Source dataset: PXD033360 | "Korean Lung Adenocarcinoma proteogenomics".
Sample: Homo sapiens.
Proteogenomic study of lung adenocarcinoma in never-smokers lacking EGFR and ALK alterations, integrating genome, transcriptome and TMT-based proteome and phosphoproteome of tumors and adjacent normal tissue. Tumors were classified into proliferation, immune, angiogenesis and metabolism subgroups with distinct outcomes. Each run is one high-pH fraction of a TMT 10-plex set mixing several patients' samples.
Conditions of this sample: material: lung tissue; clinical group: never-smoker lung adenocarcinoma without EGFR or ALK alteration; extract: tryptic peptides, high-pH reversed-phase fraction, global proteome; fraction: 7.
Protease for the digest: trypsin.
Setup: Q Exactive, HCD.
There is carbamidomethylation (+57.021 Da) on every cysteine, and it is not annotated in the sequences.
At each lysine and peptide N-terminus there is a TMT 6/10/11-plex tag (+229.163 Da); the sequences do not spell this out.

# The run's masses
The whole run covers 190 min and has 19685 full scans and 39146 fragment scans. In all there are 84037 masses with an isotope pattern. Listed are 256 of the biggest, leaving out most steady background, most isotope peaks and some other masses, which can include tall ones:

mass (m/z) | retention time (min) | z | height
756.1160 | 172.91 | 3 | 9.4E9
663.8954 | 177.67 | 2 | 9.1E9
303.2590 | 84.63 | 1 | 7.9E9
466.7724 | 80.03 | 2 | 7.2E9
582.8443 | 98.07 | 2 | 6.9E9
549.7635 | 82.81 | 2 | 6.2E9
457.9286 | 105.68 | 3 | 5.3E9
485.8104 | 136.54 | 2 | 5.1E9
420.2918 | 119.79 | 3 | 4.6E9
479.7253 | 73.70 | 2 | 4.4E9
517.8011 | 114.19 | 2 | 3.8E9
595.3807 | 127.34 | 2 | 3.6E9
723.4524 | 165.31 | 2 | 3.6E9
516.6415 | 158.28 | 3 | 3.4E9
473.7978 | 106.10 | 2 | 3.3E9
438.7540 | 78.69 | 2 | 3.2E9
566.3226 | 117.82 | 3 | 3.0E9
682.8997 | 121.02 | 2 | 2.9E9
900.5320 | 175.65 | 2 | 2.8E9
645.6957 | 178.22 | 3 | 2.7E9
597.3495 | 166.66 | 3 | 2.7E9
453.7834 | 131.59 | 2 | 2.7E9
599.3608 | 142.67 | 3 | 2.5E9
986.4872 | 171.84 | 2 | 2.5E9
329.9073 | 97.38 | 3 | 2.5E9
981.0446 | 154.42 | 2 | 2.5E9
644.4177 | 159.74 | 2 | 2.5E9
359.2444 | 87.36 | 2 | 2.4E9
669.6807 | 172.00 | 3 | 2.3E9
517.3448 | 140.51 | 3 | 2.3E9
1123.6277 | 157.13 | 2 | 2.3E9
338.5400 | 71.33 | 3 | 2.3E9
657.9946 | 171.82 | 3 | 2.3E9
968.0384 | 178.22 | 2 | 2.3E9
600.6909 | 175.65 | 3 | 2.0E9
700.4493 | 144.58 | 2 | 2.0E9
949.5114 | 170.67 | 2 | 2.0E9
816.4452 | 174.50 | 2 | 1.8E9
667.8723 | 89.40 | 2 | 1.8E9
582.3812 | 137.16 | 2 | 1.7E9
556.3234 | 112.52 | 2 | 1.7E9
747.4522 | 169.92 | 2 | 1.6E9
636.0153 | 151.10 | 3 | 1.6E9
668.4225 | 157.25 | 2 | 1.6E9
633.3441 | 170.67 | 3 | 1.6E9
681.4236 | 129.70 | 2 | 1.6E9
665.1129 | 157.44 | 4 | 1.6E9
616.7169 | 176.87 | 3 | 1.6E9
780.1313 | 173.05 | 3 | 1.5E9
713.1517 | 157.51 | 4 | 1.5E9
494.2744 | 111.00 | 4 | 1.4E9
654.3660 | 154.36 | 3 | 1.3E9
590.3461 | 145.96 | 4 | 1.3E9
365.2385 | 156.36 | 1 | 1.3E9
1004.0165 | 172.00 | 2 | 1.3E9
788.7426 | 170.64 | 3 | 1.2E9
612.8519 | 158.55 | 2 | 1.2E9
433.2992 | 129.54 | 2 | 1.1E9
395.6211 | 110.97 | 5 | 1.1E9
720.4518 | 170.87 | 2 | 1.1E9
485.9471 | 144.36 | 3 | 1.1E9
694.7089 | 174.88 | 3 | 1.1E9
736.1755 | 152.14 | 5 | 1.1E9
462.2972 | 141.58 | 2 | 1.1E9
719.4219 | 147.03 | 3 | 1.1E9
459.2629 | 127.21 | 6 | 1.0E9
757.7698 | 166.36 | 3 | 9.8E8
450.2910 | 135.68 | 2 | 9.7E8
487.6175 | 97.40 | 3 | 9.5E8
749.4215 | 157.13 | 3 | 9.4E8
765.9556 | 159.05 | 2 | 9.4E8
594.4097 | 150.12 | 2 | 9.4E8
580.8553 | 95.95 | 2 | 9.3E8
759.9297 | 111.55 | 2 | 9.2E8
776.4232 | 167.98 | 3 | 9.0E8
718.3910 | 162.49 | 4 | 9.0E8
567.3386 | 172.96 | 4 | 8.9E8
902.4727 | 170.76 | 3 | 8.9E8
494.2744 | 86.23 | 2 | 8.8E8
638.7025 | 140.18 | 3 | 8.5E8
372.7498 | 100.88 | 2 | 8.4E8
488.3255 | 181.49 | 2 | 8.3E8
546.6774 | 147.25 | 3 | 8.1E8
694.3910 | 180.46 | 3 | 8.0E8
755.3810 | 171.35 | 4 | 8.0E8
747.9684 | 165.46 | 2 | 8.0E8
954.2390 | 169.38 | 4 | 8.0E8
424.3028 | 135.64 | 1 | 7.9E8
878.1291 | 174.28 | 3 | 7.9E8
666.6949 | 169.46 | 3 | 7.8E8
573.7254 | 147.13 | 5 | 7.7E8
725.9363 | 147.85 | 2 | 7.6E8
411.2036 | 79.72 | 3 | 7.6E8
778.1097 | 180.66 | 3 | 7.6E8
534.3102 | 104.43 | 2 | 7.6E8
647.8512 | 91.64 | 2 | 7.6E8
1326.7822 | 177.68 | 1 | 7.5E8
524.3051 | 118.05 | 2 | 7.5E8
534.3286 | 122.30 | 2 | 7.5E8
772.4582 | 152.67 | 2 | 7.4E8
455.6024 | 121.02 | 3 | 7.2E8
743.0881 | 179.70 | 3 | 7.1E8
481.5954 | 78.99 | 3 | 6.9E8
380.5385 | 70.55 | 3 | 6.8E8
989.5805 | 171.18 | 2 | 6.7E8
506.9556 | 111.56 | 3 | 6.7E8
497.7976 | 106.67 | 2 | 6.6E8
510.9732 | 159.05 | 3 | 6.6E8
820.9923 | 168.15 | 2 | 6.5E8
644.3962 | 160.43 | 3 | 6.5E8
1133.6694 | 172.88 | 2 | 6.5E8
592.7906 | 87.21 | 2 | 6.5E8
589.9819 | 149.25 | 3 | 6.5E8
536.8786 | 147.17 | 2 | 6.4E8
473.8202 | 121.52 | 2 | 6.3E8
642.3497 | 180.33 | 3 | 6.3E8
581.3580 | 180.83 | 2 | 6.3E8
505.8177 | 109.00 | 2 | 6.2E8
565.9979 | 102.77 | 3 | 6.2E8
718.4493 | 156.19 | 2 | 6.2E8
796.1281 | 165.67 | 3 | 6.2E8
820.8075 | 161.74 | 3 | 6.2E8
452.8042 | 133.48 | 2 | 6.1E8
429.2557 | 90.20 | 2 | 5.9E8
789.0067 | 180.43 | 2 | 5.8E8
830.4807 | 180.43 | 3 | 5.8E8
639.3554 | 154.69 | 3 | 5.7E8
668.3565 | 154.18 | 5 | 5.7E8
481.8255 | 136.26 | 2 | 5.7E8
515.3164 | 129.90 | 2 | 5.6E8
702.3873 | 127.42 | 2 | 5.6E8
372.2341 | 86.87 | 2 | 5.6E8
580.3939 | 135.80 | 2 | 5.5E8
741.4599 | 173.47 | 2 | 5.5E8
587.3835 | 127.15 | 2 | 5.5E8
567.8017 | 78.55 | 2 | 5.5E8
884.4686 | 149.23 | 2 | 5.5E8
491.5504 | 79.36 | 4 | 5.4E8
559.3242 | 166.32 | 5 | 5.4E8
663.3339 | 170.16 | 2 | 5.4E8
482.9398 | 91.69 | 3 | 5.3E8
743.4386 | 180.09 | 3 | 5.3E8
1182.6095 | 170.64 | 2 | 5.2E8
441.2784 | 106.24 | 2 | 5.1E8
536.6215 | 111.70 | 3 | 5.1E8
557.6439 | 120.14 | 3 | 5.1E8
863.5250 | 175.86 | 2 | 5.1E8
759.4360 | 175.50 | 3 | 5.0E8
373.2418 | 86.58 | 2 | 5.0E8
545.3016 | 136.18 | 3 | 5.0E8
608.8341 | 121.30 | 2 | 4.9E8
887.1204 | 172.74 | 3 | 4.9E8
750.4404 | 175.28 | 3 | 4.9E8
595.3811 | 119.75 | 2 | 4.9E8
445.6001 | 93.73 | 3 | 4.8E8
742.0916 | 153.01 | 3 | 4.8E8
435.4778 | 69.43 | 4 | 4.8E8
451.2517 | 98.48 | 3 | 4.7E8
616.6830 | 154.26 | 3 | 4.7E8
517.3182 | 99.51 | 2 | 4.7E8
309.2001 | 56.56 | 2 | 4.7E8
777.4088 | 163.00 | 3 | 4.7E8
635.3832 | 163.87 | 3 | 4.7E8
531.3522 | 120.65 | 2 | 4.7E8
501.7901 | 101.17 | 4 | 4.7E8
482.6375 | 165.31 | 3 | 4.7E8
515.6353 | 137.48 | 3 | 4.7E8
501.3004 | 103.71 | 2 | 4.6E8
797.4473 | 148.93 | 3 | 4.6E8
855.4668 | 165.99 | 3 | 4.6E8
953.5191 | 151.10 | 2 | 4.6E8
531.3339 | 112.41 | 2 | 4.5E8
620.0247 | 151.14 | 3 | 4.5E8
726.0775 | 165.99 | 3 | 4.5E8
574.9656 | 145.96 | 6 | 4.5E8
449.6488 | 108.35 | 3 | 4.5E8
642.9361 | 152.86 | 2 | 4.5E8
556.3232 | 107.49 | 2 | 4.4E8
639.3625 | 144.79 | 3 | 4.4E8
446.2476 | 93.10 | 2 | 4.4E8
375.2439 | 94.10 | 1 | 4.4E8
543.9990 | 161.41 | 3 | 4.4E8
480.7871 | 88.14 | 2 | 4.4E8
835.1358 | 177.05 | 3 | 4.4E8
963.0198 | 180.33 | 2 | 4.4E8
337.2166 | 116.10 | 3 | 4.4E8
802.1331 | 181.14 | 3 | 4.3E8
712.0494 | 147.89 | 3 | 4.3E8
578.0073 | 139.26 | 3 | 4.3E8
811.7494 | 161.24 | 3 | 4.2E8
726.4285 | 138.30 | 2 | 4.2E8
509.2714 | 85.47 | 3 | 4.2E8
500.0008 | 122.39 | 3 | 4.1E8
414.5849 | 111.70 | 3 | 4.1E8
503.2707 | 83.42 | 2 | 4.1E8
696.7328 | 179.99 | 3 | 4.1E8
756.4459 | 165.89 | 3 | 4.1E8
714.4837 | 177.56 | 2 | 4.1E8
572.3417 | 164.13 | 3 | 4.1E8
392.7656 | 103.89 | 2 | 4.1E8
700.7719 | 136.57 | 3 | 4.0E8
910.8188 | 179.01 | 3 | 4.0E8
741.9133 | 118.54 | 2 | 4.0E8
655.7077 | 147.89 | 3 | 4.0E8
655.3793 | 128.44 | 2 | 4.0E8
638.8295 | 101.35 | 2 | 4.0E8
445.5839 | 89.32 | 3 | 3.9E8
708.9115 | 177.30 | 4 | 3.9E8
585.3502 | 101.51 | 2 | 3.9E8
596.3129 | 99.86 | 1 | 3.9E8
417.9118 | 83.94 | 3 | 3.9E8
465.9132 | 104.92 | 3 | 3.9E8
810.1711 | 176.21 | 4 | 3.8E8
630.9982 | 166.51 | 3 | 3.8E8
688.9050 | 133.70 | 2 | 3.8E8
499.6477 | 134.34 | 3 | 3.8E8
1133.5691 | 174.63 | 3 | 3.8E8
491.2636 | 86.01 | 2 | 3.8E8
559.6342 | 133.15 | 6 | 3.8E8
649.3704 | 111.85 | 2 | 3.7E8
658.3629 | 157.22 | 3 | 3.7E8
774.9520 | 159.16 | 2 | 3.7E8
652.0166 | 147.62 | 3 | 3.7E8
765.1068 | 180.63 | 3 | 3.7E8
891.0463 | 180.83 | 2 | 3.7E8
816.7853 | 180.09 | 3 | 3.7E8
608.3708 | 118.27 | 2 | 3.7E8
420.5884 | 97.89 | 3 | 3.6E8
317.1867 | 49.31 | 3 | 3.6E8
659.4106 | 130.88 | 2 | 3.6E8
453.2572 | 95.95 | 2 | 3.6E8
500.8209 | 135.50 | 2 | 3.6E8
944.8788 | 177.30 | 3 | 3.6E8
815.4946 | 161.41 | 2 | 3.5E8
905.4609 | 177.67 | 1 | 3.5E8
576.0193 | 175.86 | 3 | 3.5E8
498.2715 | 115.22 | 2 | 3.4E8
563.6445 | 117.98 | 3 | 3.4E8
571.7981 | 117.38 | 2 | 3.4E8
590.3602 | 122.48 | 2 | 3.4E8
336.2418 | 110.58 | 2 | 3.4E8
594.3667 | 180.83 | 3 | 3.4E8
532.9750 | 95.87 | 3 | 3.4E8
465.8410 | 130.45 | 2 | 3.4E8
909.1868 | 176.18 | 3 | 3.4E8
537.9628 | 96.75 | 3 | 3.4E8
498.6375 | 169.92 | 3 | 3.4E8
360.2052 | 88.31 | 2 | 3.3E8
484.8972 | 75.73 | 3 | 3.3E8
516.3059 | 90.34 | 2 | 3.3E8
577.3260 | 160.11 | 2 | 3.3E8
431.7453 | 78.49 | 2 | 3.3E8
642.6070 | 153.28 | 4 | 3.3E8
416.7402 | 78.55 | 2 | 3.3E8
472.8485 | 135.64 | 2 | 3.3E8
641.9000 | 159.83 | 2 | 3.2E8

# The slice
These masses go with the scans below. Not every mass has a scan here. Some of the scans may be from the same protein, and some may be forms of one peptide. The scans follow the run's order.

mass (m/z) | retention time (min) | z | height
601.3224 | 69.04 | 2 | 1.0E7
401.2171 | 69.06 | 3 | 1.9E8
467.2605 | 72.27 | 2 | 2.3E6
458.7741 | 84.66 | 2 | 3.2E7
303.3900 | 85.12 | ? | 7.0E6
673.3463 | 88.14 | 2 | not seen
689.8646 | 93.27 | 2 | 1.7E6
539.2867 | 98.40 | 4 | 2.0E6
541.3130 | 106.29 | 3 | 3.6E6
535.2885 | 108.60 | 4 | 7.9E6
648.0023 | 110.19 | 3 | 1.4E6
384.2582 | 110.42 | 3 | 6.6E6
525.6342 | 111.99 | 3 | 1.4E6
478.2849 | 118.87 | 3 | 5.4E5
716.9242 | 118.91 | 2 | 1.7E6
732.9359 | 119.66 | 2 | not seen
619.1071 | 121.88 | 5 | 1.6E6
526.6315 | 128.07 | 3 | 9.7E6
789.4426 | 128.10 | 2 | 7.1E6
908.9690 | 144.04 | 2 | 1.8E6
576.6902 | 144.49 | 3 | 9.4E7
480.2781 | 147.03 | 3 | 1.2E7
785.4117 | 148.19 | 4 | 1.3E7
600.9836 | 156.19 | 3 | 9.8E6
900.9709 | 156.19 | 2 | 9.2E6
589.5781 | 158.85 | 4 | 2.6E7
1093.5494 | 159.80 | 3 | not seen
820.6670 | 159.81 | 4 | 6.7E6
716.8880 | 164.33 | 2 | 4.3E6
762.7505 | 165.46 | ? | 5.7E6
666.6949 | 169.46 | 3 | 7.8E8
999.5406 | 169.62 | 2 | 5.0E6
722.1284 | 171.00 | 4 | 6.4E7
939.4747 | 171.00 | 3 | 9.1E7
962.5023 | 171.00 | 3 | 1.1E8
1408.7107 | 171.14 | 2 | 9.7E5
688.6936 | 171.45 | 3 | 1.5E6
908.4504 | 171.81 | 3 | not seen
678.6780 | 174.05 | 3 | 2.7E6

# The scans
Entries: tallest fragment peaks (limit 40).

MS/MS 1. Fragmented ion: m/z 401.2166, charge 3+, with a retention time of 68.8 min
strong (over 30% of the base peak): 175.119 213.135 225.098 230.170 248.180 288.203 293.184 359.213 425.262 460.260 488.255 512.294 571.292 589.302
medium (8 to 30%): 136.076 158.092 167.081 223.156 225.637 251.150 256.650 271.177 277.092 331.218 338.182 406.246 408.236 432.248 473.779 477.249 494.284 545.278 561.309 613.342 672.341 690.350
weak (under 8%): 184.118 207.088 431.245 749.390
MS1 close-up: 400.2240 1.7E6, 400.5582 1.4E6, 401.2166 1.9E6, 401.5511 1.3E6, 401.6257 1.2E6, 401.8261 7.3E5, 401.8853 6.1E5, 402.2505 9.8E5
Likeliest peptide: EETTSHLR (confidence 0.99)
From: Isoform LMW of Kininogen-1 (KNG1, P01042-2) (or a close relative)
Assignments: 158.09 is y1-NH3, 175.12 is y1, 207.09 is int. SH-H2O, 213.14 is y3 2+, 223.16 is int. HL-CO, 225.10 is int. SH, 230.17 is tag ion, 251.15 is int. HL, 256.65 is y4 2+, 271.18 is y2-NH3, 288.20 is y2, 331.22 is a1, 338.18 is int. SHL, 359.21 is b1, 408.24 is y3-NH3, 425.26 is y3, 460.26 is a2, 488.26 is b2, 494.28 is y4-H2O, 512.29 is y4, 561.31 is a3, 571.29 is b3-H2O, 589.30 is b3, 613.34 is y5, 672.34 is b4-H2O, 690.35 is b4

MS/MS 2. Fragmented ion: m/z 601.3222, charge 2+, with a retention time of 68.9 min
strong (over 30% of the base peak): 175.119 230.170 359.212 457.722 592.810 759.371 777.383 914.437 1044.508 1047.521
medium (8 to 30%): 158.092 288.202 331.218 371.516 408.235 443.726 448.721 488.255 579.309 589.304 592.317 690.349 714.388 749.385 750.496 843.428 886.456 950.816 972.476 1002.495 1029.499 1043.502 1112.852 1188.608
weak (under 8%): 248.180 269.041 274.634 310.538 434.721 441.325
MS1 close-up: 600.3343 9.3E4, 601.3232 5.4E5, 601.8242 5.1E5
Same neutral mass as scan 1, at another charge and at about the same time. The peaks in common include scan 1's b1, b2, b3, b4, y1 and y2.
Likeliest peptide: EETTSHLR (confidence 0.99)
From: Isoform LMW of Kininogen-1 (KNG1, P01042-2) (or a close relative)
Assignments: 158.09 is y1-NH3, 175.12 is y1, 230.17 is tag ion, 288.20 is y2, 331.22 is a1, 359.21 is b1, 408.24 is y3-NH3, 448.72 is b6-H2O 2+, 457.72 is b6 2+, 488.26 is b2, 589.30 is b3, 592.32 is precursor-H2O 2+, 592.81 is precursor-NH3 2+, 690.35 is b4, 714.39 is y6, 749.39 is a5, 759.37 is b5-H2O, 777.38 is b5, 843.43 is y7, 914.44 is b6

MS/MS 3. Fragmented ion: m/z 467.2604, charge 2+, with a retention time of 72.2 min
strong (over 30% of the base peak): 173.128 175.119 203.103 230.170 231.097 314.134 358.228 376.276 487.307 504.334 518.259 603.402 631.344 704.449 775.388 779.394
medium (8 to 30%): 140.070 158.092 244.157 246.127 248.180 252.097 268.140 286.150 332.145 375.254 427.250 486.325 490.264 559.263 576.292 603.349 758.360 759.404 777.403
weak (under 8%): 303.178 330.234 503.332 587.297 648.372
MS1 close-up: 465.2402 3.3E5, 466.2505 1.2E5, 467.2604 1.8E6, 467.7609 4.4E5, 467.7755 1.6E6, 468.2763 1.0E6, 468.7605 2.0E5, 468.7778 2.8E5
Likeliest peptide: no peptide assigned

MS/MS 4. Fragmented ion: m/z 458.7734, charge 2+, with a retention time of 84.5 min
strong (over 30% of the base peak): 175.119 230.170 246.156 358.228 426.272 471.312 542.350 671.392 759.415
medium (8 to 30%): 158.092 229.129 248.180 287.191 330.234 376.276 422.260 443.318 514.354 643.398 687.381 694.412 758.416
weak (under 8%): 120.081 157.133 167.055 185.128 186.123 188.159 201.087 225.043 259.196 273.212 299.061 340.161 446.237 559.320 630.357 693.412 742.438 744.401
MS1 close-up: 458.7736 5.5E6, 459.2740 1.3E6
Likeliest peptide: GALAEAR (confidence 0.99)
From: Vinculin (VCL, P18206)
Assignments: 157.13 is int. AL-CO, 158.09 is y1-NH3, 175.12 is y1, 185.13 is int. AL, 201.09 is int. AE, 229.13 is y2-NH3, 230.17 is tag ion, 246.16 is y2, 259.20 is a1, 287.19 is b1, 330.23 is a2, 358.23 is b2, 443.32 is a3, 446.24 is y4, 471.31 is b3, 514.35 is a4, 542.35 is b4, 559.32 is y5, 630.36 is y6, 643.40 is a5, 671.39 is b5

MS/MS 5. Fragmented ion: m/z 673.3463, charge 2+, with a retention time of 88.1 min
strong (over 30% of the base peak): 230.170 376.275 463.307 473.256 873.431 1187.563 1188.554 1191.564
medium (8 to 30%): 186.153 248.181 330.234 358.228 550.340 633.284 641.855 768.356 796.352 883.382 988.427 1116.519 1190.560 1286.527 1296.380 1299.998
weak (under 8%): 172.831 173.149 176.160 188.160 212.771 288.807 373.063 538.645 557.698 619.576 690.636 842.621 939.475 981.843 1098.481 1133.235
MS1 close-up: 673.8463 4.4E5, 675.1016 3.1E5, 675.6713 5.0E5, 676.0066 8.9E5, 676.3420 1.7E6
Likeliest peptide: QDCYSSK (confidence 0.99)
From: Enoyl-CoA hydratase, mitochondrial (ECHS1, P30084)
Assignments: 230.17 is tag ion, 330.23 is a1, 358.23 is b1, 376.28 is y1, 463.31 is y2, 473.26 is b2, 550.34 is y3, 633.28 is b3, 768.36 is a4, 796.35 is b4, 873.43 is y5, 883.38 is b5

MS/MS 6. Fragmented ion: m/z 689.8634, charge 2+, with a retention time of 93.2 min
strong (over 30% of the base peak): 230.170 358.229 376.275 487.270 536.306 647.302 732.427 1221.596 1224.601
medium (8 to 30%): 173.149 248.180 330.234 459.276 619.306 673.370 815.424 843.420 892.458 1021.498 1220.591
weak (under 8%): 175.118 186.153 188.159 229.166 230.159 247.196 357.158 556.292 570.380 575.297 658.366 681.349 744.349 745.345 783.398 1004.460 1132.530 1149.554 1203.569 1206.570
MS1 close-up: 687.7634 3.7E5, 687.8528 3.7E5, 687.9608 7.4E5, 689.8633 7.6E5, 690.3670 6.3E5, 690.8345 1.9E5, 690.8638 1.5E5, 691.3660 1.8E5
Likeliest peptide: QECPVCK (confidence 0.99)
From: E3 ubiquitin-protein ligase RNF5 (RNF5, Q99942)
Assignments: 230.17 is tag ion, 330.23 is a1, 357.16 is int. CPV, 358.23 is b1, 376.28 is y1, 459.28 is a2, 487.27 is b2, 536.31 is y2, 619.31 is a3, 647.30 is b3, 681.35 is precursor-NH3 2+, 732.43 is y4, 744.35 is b4, 815.42 is a5, 843.42 is b5, 892.46 is y5, 1021.50 is y6

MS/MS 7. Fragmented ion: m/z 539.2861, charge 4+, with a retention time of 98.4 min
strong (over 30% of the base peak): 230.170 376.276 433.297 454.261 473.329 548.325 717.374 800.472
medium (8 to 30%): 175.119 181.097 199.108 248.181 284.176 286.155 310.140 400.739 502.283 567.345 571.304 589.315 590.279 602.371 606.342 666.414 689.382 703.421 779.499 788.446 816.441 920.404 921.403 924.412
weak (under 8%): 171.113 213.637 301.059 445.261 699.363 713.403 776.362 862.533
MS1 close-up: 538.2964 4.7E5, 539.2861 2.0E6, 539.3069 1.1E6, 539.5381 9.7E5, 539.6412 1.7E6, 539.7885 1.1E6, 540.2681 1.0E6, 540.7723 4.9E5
Likeliest peptide: SHLVIM(+15.99)HEEGEVDGK (confidence 0.99)
From: Vinculin (VCL, P18206)
Assignments: 230.17 is tag ion, 284.18 is b3 2+, 376.28 is y1, 433.30 is y2, 454.26 is b2, 548.33 is y3, 567.35 is b3, 666.41 is b4, 779.50 is b5, 862.53 is b6-CH4SO

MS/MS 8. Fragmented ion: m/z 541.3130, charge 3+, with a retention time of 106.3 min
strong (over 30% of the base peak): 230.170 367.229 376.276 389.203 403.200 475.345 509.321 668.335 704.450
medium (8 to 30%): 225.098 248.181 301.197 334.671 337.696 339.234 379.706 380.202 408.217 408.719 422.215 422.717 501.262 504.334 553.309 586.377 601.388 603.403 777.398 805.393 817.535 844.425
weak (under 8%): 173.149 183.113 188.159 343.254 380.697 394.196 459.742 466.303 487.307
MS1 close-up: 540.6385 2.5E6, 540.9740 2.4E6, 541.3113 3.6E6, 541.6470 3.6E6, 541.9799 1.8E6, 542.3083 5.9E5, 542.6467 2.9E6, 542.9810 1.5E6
Likeliest peptide: HWDHLTQVK (confidence 0.99)
From: Enoyl-CoA hydratase, mitochondrial (ECHS1, P30084)
Assignments: 230.17 is tag ion, 334.67 is b3 2+, 339.23 is a1, 367.23 is b1, 376.28 is y1, 394.20 is b4-H2O 2+, 403.20 is b4 2+, 459.74 is b5 2+, 475.35 is y2, 501.26 is b6-H2O 2+, 553.31 is b2, 586.38 is y3-NH3, 603.40 is y3, 668.34 is b3, 704.45 is y4, 777.40 is a4, 805.39 is b4, 817.54 is y5

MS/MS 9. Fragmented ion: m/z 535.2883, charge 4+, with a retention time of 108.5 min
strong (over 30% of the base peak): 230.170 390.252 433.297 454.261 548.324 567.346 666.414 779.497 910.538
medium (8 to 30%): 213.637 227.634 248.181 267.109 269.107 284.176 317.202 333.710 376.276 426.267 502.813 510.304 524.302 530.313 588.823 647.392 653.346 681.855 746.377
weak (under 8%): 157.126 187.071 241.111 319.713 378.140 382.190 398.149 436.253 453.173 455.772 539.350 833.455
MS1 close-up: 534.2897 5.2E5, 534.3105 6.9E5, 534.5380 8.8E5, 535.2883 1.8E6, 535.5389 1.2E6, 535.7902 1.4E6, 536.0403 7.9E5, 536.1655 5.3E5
Against scan 7, the neutral mass is about 15.99 Da lighter. Recurring here: scan 7's b2, b3, b3 2+, b4, b5, y1, y2 and y3.
Likeliest peptide: SHLVIMHEEGEVDGK (confidence 0.99)
From: Vinculin (VCL, P18206)
Assignments: 187.07 is int. EG, 227.63 is b2 2+, 230.17 is tag ion, 241.11 is int. MH-CO, 267.11 is int. HE, 269.11 is int. MH, 284.18 is b3 2+, 317.20 is b1, 333.71 is b4 2+, 376.28 is y1, 382.19 is int. IMH, 390.25 is b5 2+, 398.15 is int. MHE, 426.27 is a2, 433.30 is y2, 436.25 is b2-H2O, 453.17 is int. HEEG, 454.26 is b2, 455.77 is b6 2+, 524.30 is b7 2+, 530.31 is y3-H2O, 539.35 is a3, 548.32 is y3, 567.35 is b3, 588.82 is b8 2+, 647.39 is y4, 653.35 is b9 2+, 666.41 is b4, 681.86 is b10 2+, 746.38 is b11 2+, 779.50 is b5, 833.46 is y6, 910.54 is b6

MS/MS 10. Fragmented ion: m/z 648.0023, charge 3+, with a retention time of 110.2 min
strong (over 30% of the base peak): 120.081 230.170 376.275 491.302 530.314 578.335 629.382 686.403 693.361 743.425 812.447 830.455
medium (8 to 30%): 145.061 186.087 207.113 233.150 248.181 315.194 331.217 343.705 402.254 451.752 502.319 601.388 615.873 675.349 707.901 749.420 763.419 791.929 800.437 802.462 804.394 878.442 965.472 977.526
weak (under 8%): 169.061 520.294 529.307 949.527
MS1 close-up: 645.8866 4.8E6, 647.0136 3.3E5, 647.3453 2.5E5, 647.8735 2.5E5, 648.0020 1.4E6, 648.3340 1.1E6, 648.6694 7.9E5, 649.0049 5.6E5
Likeliest peptide: TAQVGGSFSGQDSDK (confidence 0.99)
From: Inositol 1,4,5-trisphosphate-gated calcium channel ITPR2 (ITPR2, Q14571)
Assignments: 120.08 is F immonium, 145.06 is int. GS, 186.09 is int. GQ, 230.17 is tag ion, 331.22 is b1, 376.28 is y1, 402.25 is b2, 491.30 is y2, 502.32 is a3, 530.31 is b3, 578.34 is y3, 601.39 is a4, 629.38 is b4, 675.35 is y4-H2O, 686.40 is b5, 693.36 is y4, 743.43 is b6, 802.46 is a7, 804.39 is y5-NH3, 812.45 is b7-H2O, 830.46 is b7, 878.44 is y6, 949.53 is a8, 965.47 is y7, 977.53 is b8

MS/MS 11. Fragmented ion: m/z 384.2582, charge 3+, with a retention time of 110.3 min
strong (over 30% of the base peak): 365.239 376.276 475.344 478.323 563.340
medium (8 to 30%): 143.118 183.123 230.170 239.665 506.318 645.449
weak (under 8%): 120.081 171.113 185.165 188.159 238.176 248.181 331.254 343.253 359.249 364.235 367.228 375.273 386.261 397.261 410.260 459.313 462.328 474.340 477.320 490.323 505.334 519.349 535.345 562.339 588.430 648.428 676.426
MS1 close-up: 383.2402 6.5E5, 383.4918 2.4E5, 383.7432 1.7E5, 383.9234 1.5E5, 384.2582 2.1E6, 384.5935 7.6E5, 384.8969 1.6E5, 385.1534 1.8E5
Likeliest peptide: not identified

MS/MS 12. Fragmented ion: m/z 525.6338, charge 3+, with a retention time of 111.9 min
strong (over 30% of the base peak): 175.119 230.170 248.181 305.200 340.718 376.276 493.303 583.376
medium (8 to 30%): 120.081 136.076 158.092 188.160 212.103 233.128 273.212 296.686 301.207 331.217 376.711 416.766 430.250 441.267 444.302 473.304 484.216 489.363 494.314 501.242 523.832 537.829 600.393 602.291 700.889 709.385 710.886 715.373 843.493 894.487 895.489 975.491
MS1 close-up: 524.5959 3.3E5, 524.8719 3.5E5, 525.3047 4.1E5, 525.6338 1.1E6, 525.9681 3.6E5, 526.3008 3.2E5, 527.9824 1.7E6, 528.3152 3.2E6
Likeliest peptide: TLRPYLTPNDR (confidence 0.99)
From: Aminopeptidase N (ANPEP, P15144)
Assignments: 136.08 is Y immonium, 158.09 is y1-NH3, 175.12 is y1, 230.17 is tag ion, 331.22 is b1, 340.72 is b4-NH3 2+, 444.30 is b2, 484.22 is y4-NH3, 501.24 is y4, 537.83 is b7 2+, 583.38 is b3-NH3, 602.29 is y5, 700.89 is b10 2+, 715.37 is y6, 843.49 is b5-NH3, 975.49 is y8

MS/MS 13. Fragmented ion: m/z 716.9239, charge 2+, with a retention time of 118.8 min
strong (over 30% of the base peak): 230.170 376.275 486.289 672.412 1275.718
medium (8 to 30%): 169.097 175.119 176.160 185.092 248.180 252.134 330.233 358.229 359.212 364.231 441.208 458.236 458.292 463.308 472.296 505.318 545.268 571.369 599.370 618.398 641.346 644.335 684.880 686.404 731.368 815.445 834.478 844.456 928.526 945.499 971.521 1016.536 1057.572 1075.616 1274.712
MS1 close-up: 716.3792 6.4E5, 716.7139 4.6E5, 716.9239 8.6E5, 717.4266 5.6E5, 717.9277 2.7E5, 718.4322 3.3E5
Likeliest peptide: QQISELEK (confidence 0.99)
From: Unconventional myosin-Vc (MYO5C, Q9NQX4)
Assignments: 230.17 is tag ion, 330.23 is a1, 358.23 is b1, 376.28 is y1, 458.29 is a2, 486.29 is b2, 505.32 is y2, 599.37 is b3, 618.40 is y3, 686.40 is b4, 815.45 is b5, 834.48 is y5, 928.53 is b6, 1057.57 is b7, 1075.62 is y7

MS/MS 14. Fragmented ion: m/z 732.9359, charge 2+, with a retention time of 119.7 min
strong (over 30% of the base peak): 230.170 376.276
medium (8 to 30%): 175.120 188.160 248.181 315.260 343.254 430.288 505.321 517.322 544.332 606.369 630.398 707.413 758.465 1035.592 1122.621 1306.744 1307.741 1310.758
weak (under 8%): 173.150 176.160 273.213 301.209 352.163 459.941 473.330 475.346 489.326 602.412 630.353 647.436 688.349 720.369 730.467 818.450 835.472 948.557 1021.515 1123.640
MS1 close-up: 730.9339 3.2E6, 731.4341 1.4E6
Likeliest peptide: ISSLQTTEK (confidence 0.99)
From: Integrin alpha-V (ITGAV, P06756)
Assignments: 230.17 is tag ion, 315.26 is a1, 343.25 is b1, 376.28 is y1, 430.29 is b2, 489.33 is a3, 505.32 is y2, 517.32 is b3, 602.41 is a4, 606.37 is y3, 630.40 is b4, 707.41 is y4, 730.47 is a5, 758.47 is b5, 818.45 is y5-NH3, 835.47 is y5, 948.56 is y6, 1035.59 is y7, 1122.62 is y8

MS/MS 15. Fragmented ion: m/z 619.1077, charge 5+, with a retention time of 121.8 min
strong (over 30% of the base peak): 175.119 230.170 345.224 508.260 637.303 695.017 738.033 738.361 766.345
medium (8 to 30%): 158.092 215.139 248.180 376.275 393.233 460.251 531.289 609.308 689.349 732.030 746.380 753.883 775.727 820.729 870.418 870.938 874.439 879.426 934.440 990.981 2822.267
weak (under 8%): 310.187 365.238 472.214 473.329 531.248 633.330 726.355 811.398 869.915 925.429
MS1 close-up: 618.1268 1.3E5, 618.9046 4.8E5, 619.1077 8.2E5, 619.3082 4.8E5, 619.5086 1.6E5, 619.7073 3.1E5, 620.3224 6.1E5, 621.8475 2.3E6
Likeliest peptide: YDEELEGERPHSFRLEQGGTADGLR as its M+1 isotope (confidence 0.99)
From: U4/U6.U5 tri-snRNP-associated protein 1 (SART1, O43290)
Assignments: 158.09 is y1-NH3, 175.12 is y1, 230.17 is tag ion, 345.22 is y3, 365.24 is a1, 393.23 is b1, 460.25 is y4, 472.21 is int. EGER, 508.26 is b2, 531.29 is y5, 609.31 is a3, 637.30 is b3, 695.02 is y19 3+, 738.03 is y20 3+, 738.36 is y20 3+ M+1, 746.38 is y8, 753.88 is y14 2+, 766.35 is b4, 775.73 is y21 3+, 870.94 is y16 2+, 874.44 is y9, 879.43 is b5

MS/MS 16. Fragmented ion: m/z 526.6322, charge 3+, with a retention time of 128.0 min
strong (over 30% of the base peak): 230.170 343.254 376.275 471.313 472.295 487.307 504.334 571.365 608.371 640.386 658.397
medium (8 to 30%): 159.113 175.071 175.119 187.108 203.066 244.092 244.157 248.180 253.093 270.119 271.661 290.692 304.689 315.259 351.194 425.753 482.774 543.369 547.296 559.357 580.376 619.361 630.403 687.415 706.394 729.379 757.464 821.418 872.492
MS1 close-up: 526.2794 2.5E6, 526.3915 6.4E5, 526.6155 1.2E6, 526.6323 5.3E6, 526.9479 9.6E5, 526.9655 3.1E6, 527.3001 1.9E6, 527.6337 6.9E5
Likeliest peptide: LEVSVDSDQK (confidence 0.99)
From: Integrin alpha-V (ITGAV, P06756)
Assignments: 159.11 is int. VS-CO, 175.07 is int. DS-CO, 187.11 is int. VS, 203.07 is int. DS, 230.17 is tag ion, 244.09 is int. DQ, 244.16 is y2-NH3 2+, 315.26 is a1, 343.25 is b1, 376.28 is y1, 472.30 is b2, 487.31 is y2-NH3, 504.33 is y2, 543.37 is a3, 571.37 is b3, 619.36 is y3, 630.40 is a4, 640.39 is b4-H2O, 658.40 is b4, 706.39 is y4, 757.46 is b5, 821.42 is y5, 872.49 is b6

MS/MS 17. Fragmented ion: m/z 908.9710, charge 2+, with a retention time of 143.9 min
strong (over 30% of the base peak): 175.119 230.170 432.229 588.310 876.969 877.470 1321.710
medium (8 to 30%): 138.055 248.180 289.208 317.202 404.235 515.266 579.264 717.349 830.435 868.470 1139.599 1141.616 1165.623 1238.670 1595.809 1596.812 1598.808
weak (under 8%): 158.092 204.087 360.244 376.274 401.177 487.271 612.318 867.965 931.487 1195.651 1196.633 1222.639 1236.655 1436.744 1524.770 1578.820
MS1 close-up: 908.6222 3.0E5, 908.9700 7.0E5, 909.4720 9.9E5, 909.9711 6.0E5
Likeliest peptide: SDM(+15.99)PPLTLEGIQDR (confidence 0.99)
From: Acyl carrier protein, mitochondrial (NDUFAB1, O14561)
Assignments: 158.09 is y1-NH3, 175.12 is y1, 230.17 is tag ion, 289.21 is a1, 317.20 is b1, 401.18 is y3-NH3, 404.24 is a2, 432.23 is b2, 515.27 is b3-CH4SO, 579.26 is b3, 588.31 is y5, 612.32 is b4-CH4SO, 717.35 is y6, 830.44 is y7, 876.97 is precursor-CH4SO 2+, 877.47 is precursor-CH4SO 2+ M+1, 931.49 is y8, 1141.62 is y10, 1165.62 is b9-CH4SO, 1238.67 is y11, 1321.71 is y12-CH4SO, 1436.74 is y13-CH4SO, 1578.82 is b13-CH4SO

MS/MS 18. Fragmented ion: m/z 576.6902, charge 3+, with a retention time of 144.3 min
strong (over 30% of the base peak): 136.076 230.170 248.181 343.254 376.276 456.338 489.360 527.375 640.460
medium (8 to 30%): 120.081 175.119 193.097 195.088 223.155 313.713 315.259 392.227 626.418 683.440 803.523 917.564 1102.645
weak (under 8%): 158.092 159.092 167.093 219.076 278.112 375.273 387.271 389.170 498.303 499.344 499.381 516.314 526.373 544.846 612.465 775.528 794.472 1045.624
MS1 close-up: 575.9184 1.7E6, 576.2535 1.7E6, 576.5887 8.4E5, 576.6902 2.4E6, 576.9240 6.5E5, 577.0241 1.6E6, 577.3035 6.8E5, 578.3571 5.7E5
Likeliest peptide: LLALYNQGHIK (confidence 0.99)
From: Synaptic vesicle membrane protein VAT-1 homolog (VAT1, Q99536)
Assignments: 136.08 is Y immonium, 167.09 is int. GH-CO, 195.09 is int. GH, 230.17 is tag ion, 278.11 is int. YN, 313.71 is y3 2+, 315.26 is a1, 343.25 is b1, 376.28 is y1, 456.34 is b2, 489.36 is y2, 499.38 is a3, 527.38 is b3, 612.47 is a4, 626.42 is y3, 640.46 is b4, 683.44 is y4, 775.53 is a5, 794.47 is y5-NH3, 803.52 is b5, 917.56 is b6, 1045.62 is b7, 1102.65 is b8

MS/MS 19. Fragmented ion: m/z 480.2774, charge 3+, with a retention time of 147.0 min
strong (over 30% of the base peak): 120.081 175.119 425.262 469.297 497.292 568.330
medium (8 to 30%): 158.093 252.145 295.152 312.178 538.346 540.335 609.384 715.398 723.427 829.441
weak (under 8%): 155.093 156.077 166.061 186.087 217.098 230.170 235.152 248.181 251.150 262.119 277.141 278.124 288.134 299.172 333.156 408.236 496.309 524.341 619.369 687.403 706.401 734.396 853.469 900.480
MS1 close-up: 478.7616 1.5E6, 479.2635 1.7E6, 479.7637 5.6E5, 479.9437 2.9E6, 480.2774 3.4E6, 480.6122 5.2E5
Likeliest peptide: GSLPDNSILHR as its M+1 isotope (confidence 0.45)
From: Sorbin and SH3 domain-containing protein 2 (SORBS2, O94875), if the peptide is right
Assignments: 158.09 is y1-NH3, 175.12 is y1, 230.17 is tag ion, 295.15 is y2-NH3, 312.18 is y2, 408.24 is y3-NH3, 425.26 is y3, 469.30 is b3-H2O, 538.35 is y4

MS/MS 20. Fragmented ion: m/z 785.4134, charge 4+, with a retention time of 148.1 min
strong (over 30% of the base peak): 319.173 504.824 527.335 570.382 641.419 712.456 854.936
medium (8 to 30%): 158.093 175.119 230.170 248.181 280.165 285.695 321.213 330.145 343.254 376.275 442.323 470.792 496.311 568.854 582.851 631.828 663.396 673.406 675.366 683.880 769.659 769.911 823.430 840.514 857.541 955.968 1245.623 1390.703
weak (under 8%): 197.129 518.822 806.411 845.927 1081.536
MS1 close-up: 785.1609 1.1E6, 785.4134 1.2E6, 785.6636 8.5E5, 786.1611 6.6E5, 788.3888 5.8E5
Likeliest peptide: LVQAAQM(+15.99)LQSDPYSVPARDYLIDGSR (confidence 0.90)
From: Vinculin (VCL, P18206)
Assignments: 158.09 is y1-NH3, 175.12 is y1, 197.13 is int. VP, 230.17 is tag ion, 319.17 is y3, 343.25 is b1, 442.32 is b2, 570.38 is b3, 631.83 is y11 2+, 641.42 is b4, 712.46 is b5, 806.41 is y14 2+, 823.43 is y7, 840.51 is b6, 845.93 is y15-H2O 2+, 854.94 is y15 2+, 955.97 is y17 2+, 1245.62 is y11-NH3

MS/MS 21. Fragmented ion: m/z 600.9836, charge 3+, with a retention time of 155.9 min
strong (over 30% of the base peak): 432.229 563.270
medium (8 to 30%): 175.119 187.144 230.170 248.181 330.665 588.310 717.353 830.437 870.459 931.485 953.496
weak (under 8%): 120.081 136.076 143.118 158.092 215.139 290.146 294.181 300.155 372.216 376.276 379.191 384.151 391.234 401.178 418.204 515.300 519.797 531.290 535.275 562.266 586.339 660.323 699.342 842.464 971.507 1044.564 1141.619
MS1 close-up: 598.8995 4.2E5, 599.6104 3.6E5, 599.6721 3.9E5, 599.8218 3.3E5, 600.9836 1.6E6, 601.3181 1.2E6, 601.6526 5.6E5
Relative to scan 17, this peptide measures about 16.00 Da lighter. Recurring here: that scan's b2, y1, y5, y6, y7, y8 and y10. Moved by the same mass: scan 17's b3 to 563.27.
Likeliest peptide: SDMPPLTLEGIQDR (confidence 0.99)
From: Acyl carrier protein, mitochondrial (NDUFAB1, O14561)
Assignments: 158.09 is y1-NH3, 175.12 is y1, 187.14 is int. LT-CO, 215.14 is int. LT, 230.17 is tag ion, 290.15 is y2, 300.16 is int. LEG, 401.18 is y3-NH3, 418.20 is y3, 432.23 is b2, 531.29 is y4, 535.28 is a3, 563.27 is b3, 588.31 is y5, 660.32 is b4, 699.34 is y6-H2O, 717.35 is y6, 830.44 is y7, 842.46 is a6, 870.46 is b6, 931.49 is y8, 953.50 is b7-H2O, 971.51 is b7, 1044.56 is y9, 1141.62 is y10

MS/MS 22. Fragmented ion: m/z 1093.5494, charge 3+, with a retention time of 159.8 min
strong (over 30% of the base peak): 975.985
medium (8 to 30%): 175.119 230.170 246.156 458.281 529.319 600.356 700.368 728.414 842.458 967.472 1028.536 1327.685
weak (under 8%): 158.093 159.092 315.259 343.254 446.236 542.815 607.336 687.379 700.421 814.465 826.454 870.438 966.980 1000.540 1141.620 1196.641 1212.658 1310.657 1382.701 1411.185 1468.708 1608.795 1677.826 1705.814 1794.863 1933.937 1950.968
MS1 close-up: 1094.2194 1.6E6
Likeliest peptide: IDAAQNWLADPNGGPEGEEQIRGALAEAR as its M+1 isotope (confidence 0.99)
From: Vinculin (VCL, P18206)
Assignments: 158.09 is y1-NH3, 159.09 is W immonium, 175.12 is y1, 230.17 is tag ion, 246.16 is y2, 315.26 is a1, 343.25 is b1, 446.24 is y4, 458.28 is b2, 529.32 is b3, 542.82 is y10 2+, 600.36 is b4, 607.34 is y11 2+, 687.38 is y7, 700.37 is y13 2+, 700.42 is a5, 728.41 is b5, 814.47 is a6, 826.45 is y8-NH3, 842.46 is b6, 870.44 is y17 2+, 966.98 is y19-H2O 2+, 967.47 is y19-NH3 2+, 975.99 is y19 2+, 1000.54 is a7, 1028.54 is b7, 1141.62 is b8, 1196.64 is y11-NH3, 1212.66 is b9, 1310.66 is b10-NH3, 1327.69 is b10, 1382.70 is y13-NH3, 1608.80 is y15-NH3, 1933.94 is y19-NH3, 1950.97 is y19

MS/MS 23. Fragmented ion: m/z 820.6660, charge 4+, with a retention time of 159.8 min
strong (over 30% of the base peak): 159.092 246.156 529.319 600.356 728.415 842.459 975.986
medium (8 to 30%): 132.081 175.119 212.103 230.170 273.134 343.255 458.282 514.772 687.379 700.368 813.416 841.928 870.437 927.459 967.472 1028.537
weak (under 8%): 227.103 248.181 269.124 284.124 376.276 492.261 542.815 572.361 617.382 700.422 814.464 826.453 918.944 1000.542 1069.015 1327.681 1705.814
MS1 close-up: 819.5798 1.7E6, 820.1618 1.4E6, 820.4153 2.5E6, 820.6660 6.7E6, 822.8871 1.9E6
Likeliest peptide: IDAAQNWLADPNGGPEGEEQIRGALAEAR as its M+2 isotope (confidence 0.99)
From: Vinculin (VCL, P18206)
Assignments: 159.09 is W immonium, 175.12 is y1, 212.10 is int. PN, 227.10 is int. PE, 230.17 is tag ion, 246.16 is y2, 269.12 is int. PNG, 284.12 is int. ADP, 343.26 is b1, 458.28 is b2, 529.32 is b3, 542.82 is y10 2+, 572.36 is a4, 600.36 is b4, 687.38 is y7, 700.37 is y13 2+, 700.42 is a5, 728.42 is b5, 813.42 is y15 2+, 814.46 is a6, 826.45 is y8-NH3, 841.93 is y16 2+, 842.46 is b6, 870.44 is y17 2+, 918.94 is y18-NH3 2+, 927.46 is y18 2+, 967.47 is y19-NH3 2+, 975.99 is y19 2+, 1000.54 is a7, 1028.54 is b7, 1069.02 is y21 2+, 1327.68 is b10

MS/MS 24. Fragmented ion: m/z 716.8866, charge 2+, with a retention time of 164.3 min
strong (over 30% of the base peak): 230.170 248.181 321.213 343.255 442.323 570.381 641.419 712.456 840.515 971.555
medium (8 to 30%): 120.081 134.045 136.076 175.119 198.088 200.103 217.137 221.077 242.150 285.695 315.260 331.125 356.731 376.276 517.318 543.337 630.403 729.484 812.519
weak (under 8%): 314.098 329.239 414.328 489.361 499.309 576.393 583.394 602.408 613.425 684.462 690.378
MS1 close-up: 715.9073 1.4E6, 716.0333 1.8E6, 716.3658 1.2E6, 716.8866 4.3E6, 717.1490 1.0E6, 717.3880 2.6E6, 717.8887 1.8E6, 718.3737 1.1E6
Relative to scan 20, the neutral mass is about 1705.87 Da lighter. The peaks in common include scan 20's b1, b2, b3, b4, b5 and b6.
Likeliest peptide: LVQAAQMLQSD (confidence 0.99)
From: Vinculin (VCL, P18206)
Assignments: 134.05 is y1, 200.10 is int. QA, 221.08 is y2, 230.17 is tag ion, 242.15 is int. LQ, 315.26 is a1, 331.13 is y3-H2O, 343.26 is b1, 414.33 is a2, 442.32 is b2, 570.38 is b3, 613.43 is a4, 641.42 is b4, 684.46 is a5, 712.46 is b5, 812.52 is a6, 840.52 is b6, 971.56 is b7

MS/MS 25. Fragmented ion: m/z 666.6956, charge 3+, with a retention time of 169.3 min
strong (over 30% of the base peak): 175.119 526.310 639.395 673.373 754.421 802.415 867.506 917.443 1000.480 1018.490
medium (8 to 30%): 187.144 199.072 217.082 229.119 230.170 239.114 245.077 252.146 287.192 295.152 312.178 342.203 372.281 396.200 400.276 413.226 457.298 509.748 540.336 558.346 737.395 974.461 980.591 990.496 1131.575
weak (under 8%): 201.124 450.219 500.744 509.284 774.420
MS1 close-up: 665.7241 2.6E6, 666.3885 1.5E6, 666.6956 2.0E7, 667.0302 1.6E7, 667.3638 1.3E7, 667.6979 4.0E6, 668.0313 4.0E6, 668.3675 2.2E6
Likeliest peptide: GLGTDEDTIIDIITHR (confidence 0.99)
From: Annexin A6 (ANXA6, P08133)
Assignments: 175.12 is y1, 199.07 is int. TD-H2O, 201.12 is int. ID-CO, 217.08 is int. TD, 229.12 is int. ID, 230.17 is tag ion, 239.11 is int. TH, 245.08 is int. DE, 287.19 is b1, 295.15 is y2-NH3, 312.18 is y2, 342.20 is int. IID, 372.28 is a2, 396.20 is y3-NH3, 400.28 is b2, 413.23 is y3, 457.30 is b3, 509.28 is y4-NH3, 526.31 is y4, 540.34 is b4-H2O, 558.35 is b4, 639.40 is y5, 673.37 is b5, 737.40 is y6-NH3, 754.42 is y6, 774.42 is a6, 802.42 is b6, 867.51 is y7, 917.44 is b7, 980.59 is y8, 990.50 is a8, 1000.48 is b8-H2O, 1018.49 is b8, 1131.58 is b9

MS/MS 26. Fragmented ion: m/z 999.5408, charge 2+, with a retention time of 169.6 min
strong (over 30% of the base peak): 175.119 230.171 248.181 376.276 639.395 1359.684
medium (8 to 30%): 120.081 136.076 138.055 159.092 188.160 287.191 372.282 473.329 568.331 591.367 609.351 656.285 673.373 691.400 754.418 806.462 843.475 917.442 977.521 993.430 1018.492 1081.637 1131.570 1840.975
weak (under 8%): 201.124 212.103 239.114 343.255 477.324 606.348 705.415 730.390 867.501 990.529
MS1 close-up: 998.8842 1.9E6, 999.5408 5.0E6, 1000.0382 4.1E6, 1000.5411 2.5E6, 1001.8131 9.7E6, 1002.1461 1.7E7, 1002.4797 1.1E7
The same neutral mass as scan 25, at another charge and at about the same time. Shared peaks include scan 25's b5, b7, b8, b9, y1, y5, y6 and y7.
Likeliest peptide: GLGTDEDTIIDIITHR (confidence 0.99)
From: Annexin A6 (ANXA6, P08133)
Assignments: 175.12 is y1, 230.17 is tag ion, 287.19 is b1, 372.28 is a2, 639.40 is y5, 673.37 is b5, 754.42 is y6, 867.50 is y7, 917.44 is b7, 990.53 is precursor-H2O 2+, 1018.49 is b8, 1081.64 is y9, 1131.57 is b9, 1359.68 is b11

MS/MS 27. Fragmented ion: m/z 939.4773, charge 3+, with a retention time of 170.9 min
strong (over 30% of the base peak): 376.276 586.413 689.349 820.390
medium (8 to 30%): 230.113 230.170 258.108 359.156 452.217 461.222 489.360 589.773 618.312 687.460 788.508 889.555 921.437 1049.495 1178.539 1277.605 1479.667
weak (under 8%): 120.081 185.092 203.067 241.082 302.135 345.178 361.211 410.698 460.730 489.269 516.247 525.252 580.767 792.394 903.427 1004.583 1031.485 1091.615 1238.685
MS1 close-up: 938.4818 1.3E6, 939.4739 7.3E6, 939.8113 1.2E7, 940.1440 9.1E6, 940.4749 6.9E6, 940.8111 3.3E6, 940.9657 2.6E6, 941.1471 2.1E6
Likeliest peptide: MQEAMTQEVSDVFSDTTTPIK (confidence 0.99)
From: Vinculin (VCL, P18206)
Assignments: 120.08 is F immonium, 203.07 is int. SD, 230.11 is int. TQ, 230.17 is tag ion, 258.11 is int. QE, 302.14 is int. VSD, 359.16 is int. TQE, 361.21 is b1, 376.28 is y1, 489.27 is b2, 489.36 is y2, 586.41 is y3, 618.31 is b3, 687.46 is y4, 689.35 is b4, 788.51 is y5, 792.39 is a5, 820.39 is b5, 889.56 is y6, 903.43 is b6-H2O, 921.44 is b6, 1004.58 is y7, 1031.49 is b7-H2O, 1049.50 is b7, 1091.62 is y8, 1178.54 is b8, 1238.69 is y9, 1277.61 is b9, 1479.67 is b11

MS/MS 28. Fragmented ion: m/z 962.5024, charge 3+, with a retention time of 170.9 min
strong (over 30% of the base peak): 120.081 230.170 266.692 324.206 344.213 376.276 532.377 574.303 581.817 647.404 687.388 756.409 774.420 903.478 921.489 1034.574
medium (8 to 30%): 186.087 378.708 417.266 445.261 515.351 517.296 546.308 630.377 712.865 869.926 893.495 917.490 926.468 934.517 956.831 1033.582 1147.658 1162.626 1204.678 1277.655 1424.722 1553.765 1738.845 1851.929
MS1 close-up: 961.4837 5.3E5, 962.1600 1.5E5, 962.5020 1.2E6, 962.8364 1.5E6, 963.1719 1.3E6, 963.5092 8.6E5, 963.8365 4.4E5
Likeliest peptide: NTEISFILGQEFDEVTADDRK (confidence 0.99)
From: Fatty acid-binding protein, adipocyte (FABP4, P15090)
Assignments: 120.08 is F immonium, 186.09 is int. GQ, 230.17 is tag ion, 266.69 is y2 2+, 324.21 is y3 2+, 344.21 is b1, 376.28 is y1, 417.27 is a2, 445.26 is b2, 515.35 is y2-NH3, 517.30 is y7 2+, 532.38 is y2, 546.31 is a3, 574.30 is b3, 581.82 is y8 2+, 630.38 is y3-NH3, 647.40 is y3, 687.39 is b4, 712.87 is y10 2+, 756.41 is b5-H2O, 774.42 is b5, 869.93 is y13 2+, 893.50 is a6, 903.48 is b6-H2O, 917.49 is y6-NH3, 921.49 is b6, 926.47 is y14 2+, 934.52 is y6, 956.83 is precursor-NH3 3+, 1033.58 is y7, 1034.57 is b7, 1147.66 is b8, 1162.63 is y8, 1204.68 is b9, 1277.66 is y9, 1424.72 is y10, 1553.77 is y11, 1738.85 is y13, 1851.93 is y14

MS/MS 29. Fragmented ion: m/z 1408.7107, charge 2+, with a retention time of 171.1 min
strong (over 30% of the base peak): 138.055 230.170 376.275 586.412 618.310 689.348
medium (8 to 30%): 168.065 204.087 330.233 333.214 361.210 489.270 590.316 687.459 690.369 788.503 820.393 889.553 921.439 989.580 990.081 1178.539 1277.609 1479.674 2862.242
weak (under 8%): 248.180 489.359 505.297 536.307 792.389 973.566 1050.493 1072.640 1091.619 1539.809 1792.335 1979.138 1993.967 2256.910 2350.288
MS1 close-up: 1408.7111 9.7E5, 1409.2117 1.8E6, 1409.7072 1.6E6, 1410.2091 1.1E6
Same neutral mass as scan 27, in a different charge state and at about the same time. Recurring here: that scan's b11, y1, y2, y3, y4, y5, y6 and y8.
Likeliest peptide: MQEAMTQEVSDVFSDTTTPIK (confidence 0.99)
From: Vinculin (VCL, P18206)
Assignments: 230.17 is tag ion, 333.21 is a1, 361.21 is b1, 376.28 is y1, 489.27 is b2, 489.36 is y2, 586.41 is y3, 590.32 is a3, 618.31 is b3, 687.46 is y4, 689.35 is b4, 788.50 is y5, 792.39 is a5, 820.39 is b5, 889.55 is y6, 921.44 is b6, 1091.62 is y8, 1178.54 is b8, 1277.61 is b9, 1479.67 is b11, 1539.81 is y12

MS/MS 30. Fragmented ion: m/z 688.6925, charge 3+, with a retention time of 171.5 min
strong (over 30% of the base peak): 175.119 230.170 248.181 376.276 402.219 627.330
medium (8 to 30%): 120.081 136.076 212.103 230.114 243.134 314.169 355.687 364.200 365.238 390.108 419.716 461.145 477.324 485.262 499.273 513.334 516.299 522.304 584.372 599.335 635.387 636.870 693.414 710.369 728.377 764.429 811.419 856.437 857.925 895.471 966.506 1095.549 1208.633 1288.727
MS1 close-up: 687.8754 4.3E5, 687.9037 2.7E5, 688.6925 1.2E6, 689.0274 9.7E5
Likeliest peptide: GDPQTQLEAMELYLAR (confidence 0.99)
From: Folylpolyglutamate synthase, mitochondrial (FPGS, Q05932)
Assignments: 136.08 is Y immonium, 175.12 is y1, 212.10 is int. QT-H2O, 230.11 is int. QT, 230.17 is tag ion, 243.13 is int. LE, 314.17 is int. LEA, 402.22 is b2, 499.27 is b3, 522.30 is y4, 599.34 is a4, 627.33 is b4, 635.39 is y5, 710.37 is b5-H2O, 728.38 is b5, 764.43 is y6, 856.44 is b6, 895.47 is y7, 966.51 is y8, 1095.55 is y9, 1208.63 is y10

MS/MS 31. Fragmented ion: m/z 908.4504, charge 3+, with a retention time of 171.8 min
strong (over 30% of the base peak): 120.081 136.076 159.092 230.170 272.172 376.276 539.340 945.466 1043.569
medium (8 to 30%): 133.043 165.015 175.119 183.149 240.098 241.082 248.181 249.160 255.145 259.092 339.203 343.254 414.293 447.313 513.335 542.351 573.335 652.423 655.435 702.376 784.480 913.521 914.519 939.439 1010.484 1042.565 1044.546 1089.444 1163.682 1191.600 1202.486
Likeliest peptide: none found

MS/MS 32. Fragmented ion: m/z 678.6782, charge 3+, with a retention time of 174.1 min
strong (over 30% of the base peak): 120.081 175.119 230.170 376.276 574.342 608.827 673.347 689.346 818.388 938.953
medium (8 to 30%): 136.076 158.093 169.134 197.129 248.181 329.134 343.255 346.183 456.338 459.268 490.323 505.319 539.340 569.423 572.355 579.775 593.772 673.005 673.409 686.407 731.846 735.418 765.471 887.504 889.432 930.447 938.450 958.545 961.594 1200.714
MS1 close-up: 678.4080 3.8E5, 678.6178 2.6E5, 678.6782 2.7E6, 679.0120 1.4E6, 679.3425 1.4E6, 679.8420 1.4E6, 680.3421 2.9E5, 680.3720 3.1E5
Likeliest peptide: none found

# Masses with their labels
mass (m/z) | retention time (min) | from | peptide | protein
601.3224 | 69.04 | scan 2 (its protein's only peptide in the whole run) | EETTSHLR | KNG1 (or a close relative) (rests on one peptide)
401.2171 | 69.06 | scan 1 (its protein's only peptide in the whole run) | EETTSHLR | KNG1 (or a close relative) (rests on one peptide)
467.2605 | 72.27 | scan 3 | unknown | -
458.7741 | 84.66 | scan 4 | GALAEAR | VCL
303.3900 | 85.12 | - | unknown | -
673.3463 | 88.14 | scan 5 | QDCYSSK | ECHS1
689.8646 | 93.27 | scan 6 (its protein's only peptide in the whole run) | QECPVCK | RNF5 (rests on one peptide)
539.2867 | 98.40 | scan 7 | SHLVIM(+15.99)HEEGEVDGK | VCL
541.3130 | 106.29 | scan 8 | HWDHLTQVK | ECHS1
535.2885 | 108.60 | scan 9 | SHLVIMHEEGEVDGK | VCL
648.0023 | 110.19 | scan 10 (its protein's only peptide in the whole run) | TAQVGGSFSGQDSDK | ITPR2 (rests on one peptide)
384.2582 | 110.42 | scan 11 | unknown | -
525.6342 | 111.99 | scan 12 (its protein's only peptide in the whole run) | TLRPYLTPNDR | ANPEP (rests on one peptide)
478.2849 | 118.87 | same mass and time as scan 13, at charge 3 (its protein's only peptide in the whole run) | QQISELEK | MYO5C (rests on one peptide)
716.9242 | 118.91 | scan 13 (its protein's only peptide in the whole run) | QQISELEK | MYO5C (rests on one peptide)
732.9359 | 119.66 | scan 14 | ISSLQTTEK | ITGAV
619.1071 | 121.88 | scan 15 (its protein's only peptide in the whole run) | YDEELEGERPHSFRLEQGGTADGLR as its M+1 isotope | SART1 (rests on one peptide)
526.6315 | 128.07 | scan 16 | LEVSVDSDQK | ITGAV
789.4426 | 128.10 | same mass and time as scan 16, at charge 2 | LEVSVDSDQK | ITGAV
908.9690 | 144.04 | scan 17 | SDM(+15.99)PPLTLEGIQDR | NDUFAB1
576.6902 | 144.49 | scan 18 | LLALYNQGHIK | VAT1
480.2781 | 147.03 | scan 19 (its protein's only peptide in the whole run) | GSLPDNSILHR as its M+1 isotope (only a guess) | SORBS2, if the peptide is right (rests on one peptide)
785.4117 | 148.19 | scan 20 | LVQAAQM(+15.99)LQSDPYSVPARDYLIDGSR | VCL
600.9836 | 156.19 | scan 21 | SDMPPLTLEGIQDR | NDUFAB1
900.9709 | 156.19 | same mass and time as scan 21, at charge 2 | SDMPPLTLEGIQDR | NDUFAB1
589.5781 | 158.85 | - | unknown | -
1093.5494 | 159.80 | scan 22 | IDAAQNWLADPNGGPEGEEQIRGALAEAR as its M+1 isotope | VCL
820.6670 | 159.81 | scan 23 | IDAAQNWLADPNGGPEGEEQIRGALAEAR as its M+2 isotope | VCL
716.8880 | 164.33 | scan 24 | LVQAAQMLQSD | VCL
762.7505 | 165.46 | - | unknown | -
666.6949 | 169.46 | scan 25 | GLGTDEDTIIDIITHR | ANXA6
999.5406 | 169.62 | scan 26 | GLGTDEDTIIDIITHR | ANXA6
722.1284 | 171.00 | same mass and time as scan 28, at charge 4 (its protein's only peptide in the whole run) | NTEISFILGQEFDEVTADDRK | FABP4 (rests on one peptide)
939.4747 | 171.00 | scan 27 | MQEAMTQEVSDVFSDTTTPIK | VCL
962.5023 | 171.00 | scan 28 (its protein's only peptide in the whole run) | NTEISFILGQEFDEVTADDRK | FABP4 (rests on one peptide)
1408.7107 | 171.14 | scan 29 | MQEAMTQEVSDVFSDTTTPIK | VCL
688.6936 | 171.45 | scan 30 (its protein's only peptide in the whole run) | GDPQTQLEAMELYLAR | FPGS (rests on one peptide)
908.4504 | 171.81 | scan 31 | unknown | -
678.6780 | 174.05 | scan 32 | unknown | -

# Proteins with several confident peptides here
- Scans 4, 7, 9, 20, 22, 23, 24, 27 and 29: 6 peptides of Vinculin (VCL, P18206). These scans cover residues 21-35, 88-113, 388-416 and 587-607 of its 1134 residues.
- Scans 5 and 8: 2 peptides of Enoyl-CoA hydratase, mitochondrial (ECHS1, P30084). These scans cover residues 109-115 and 119-127 of its 290 residues.
- Scans 14 and 16: 2 peptides of Integrin alpha-V (ITGAV, P06756). These scans cover residues 636-645 and 865-873 of its 1048 residues.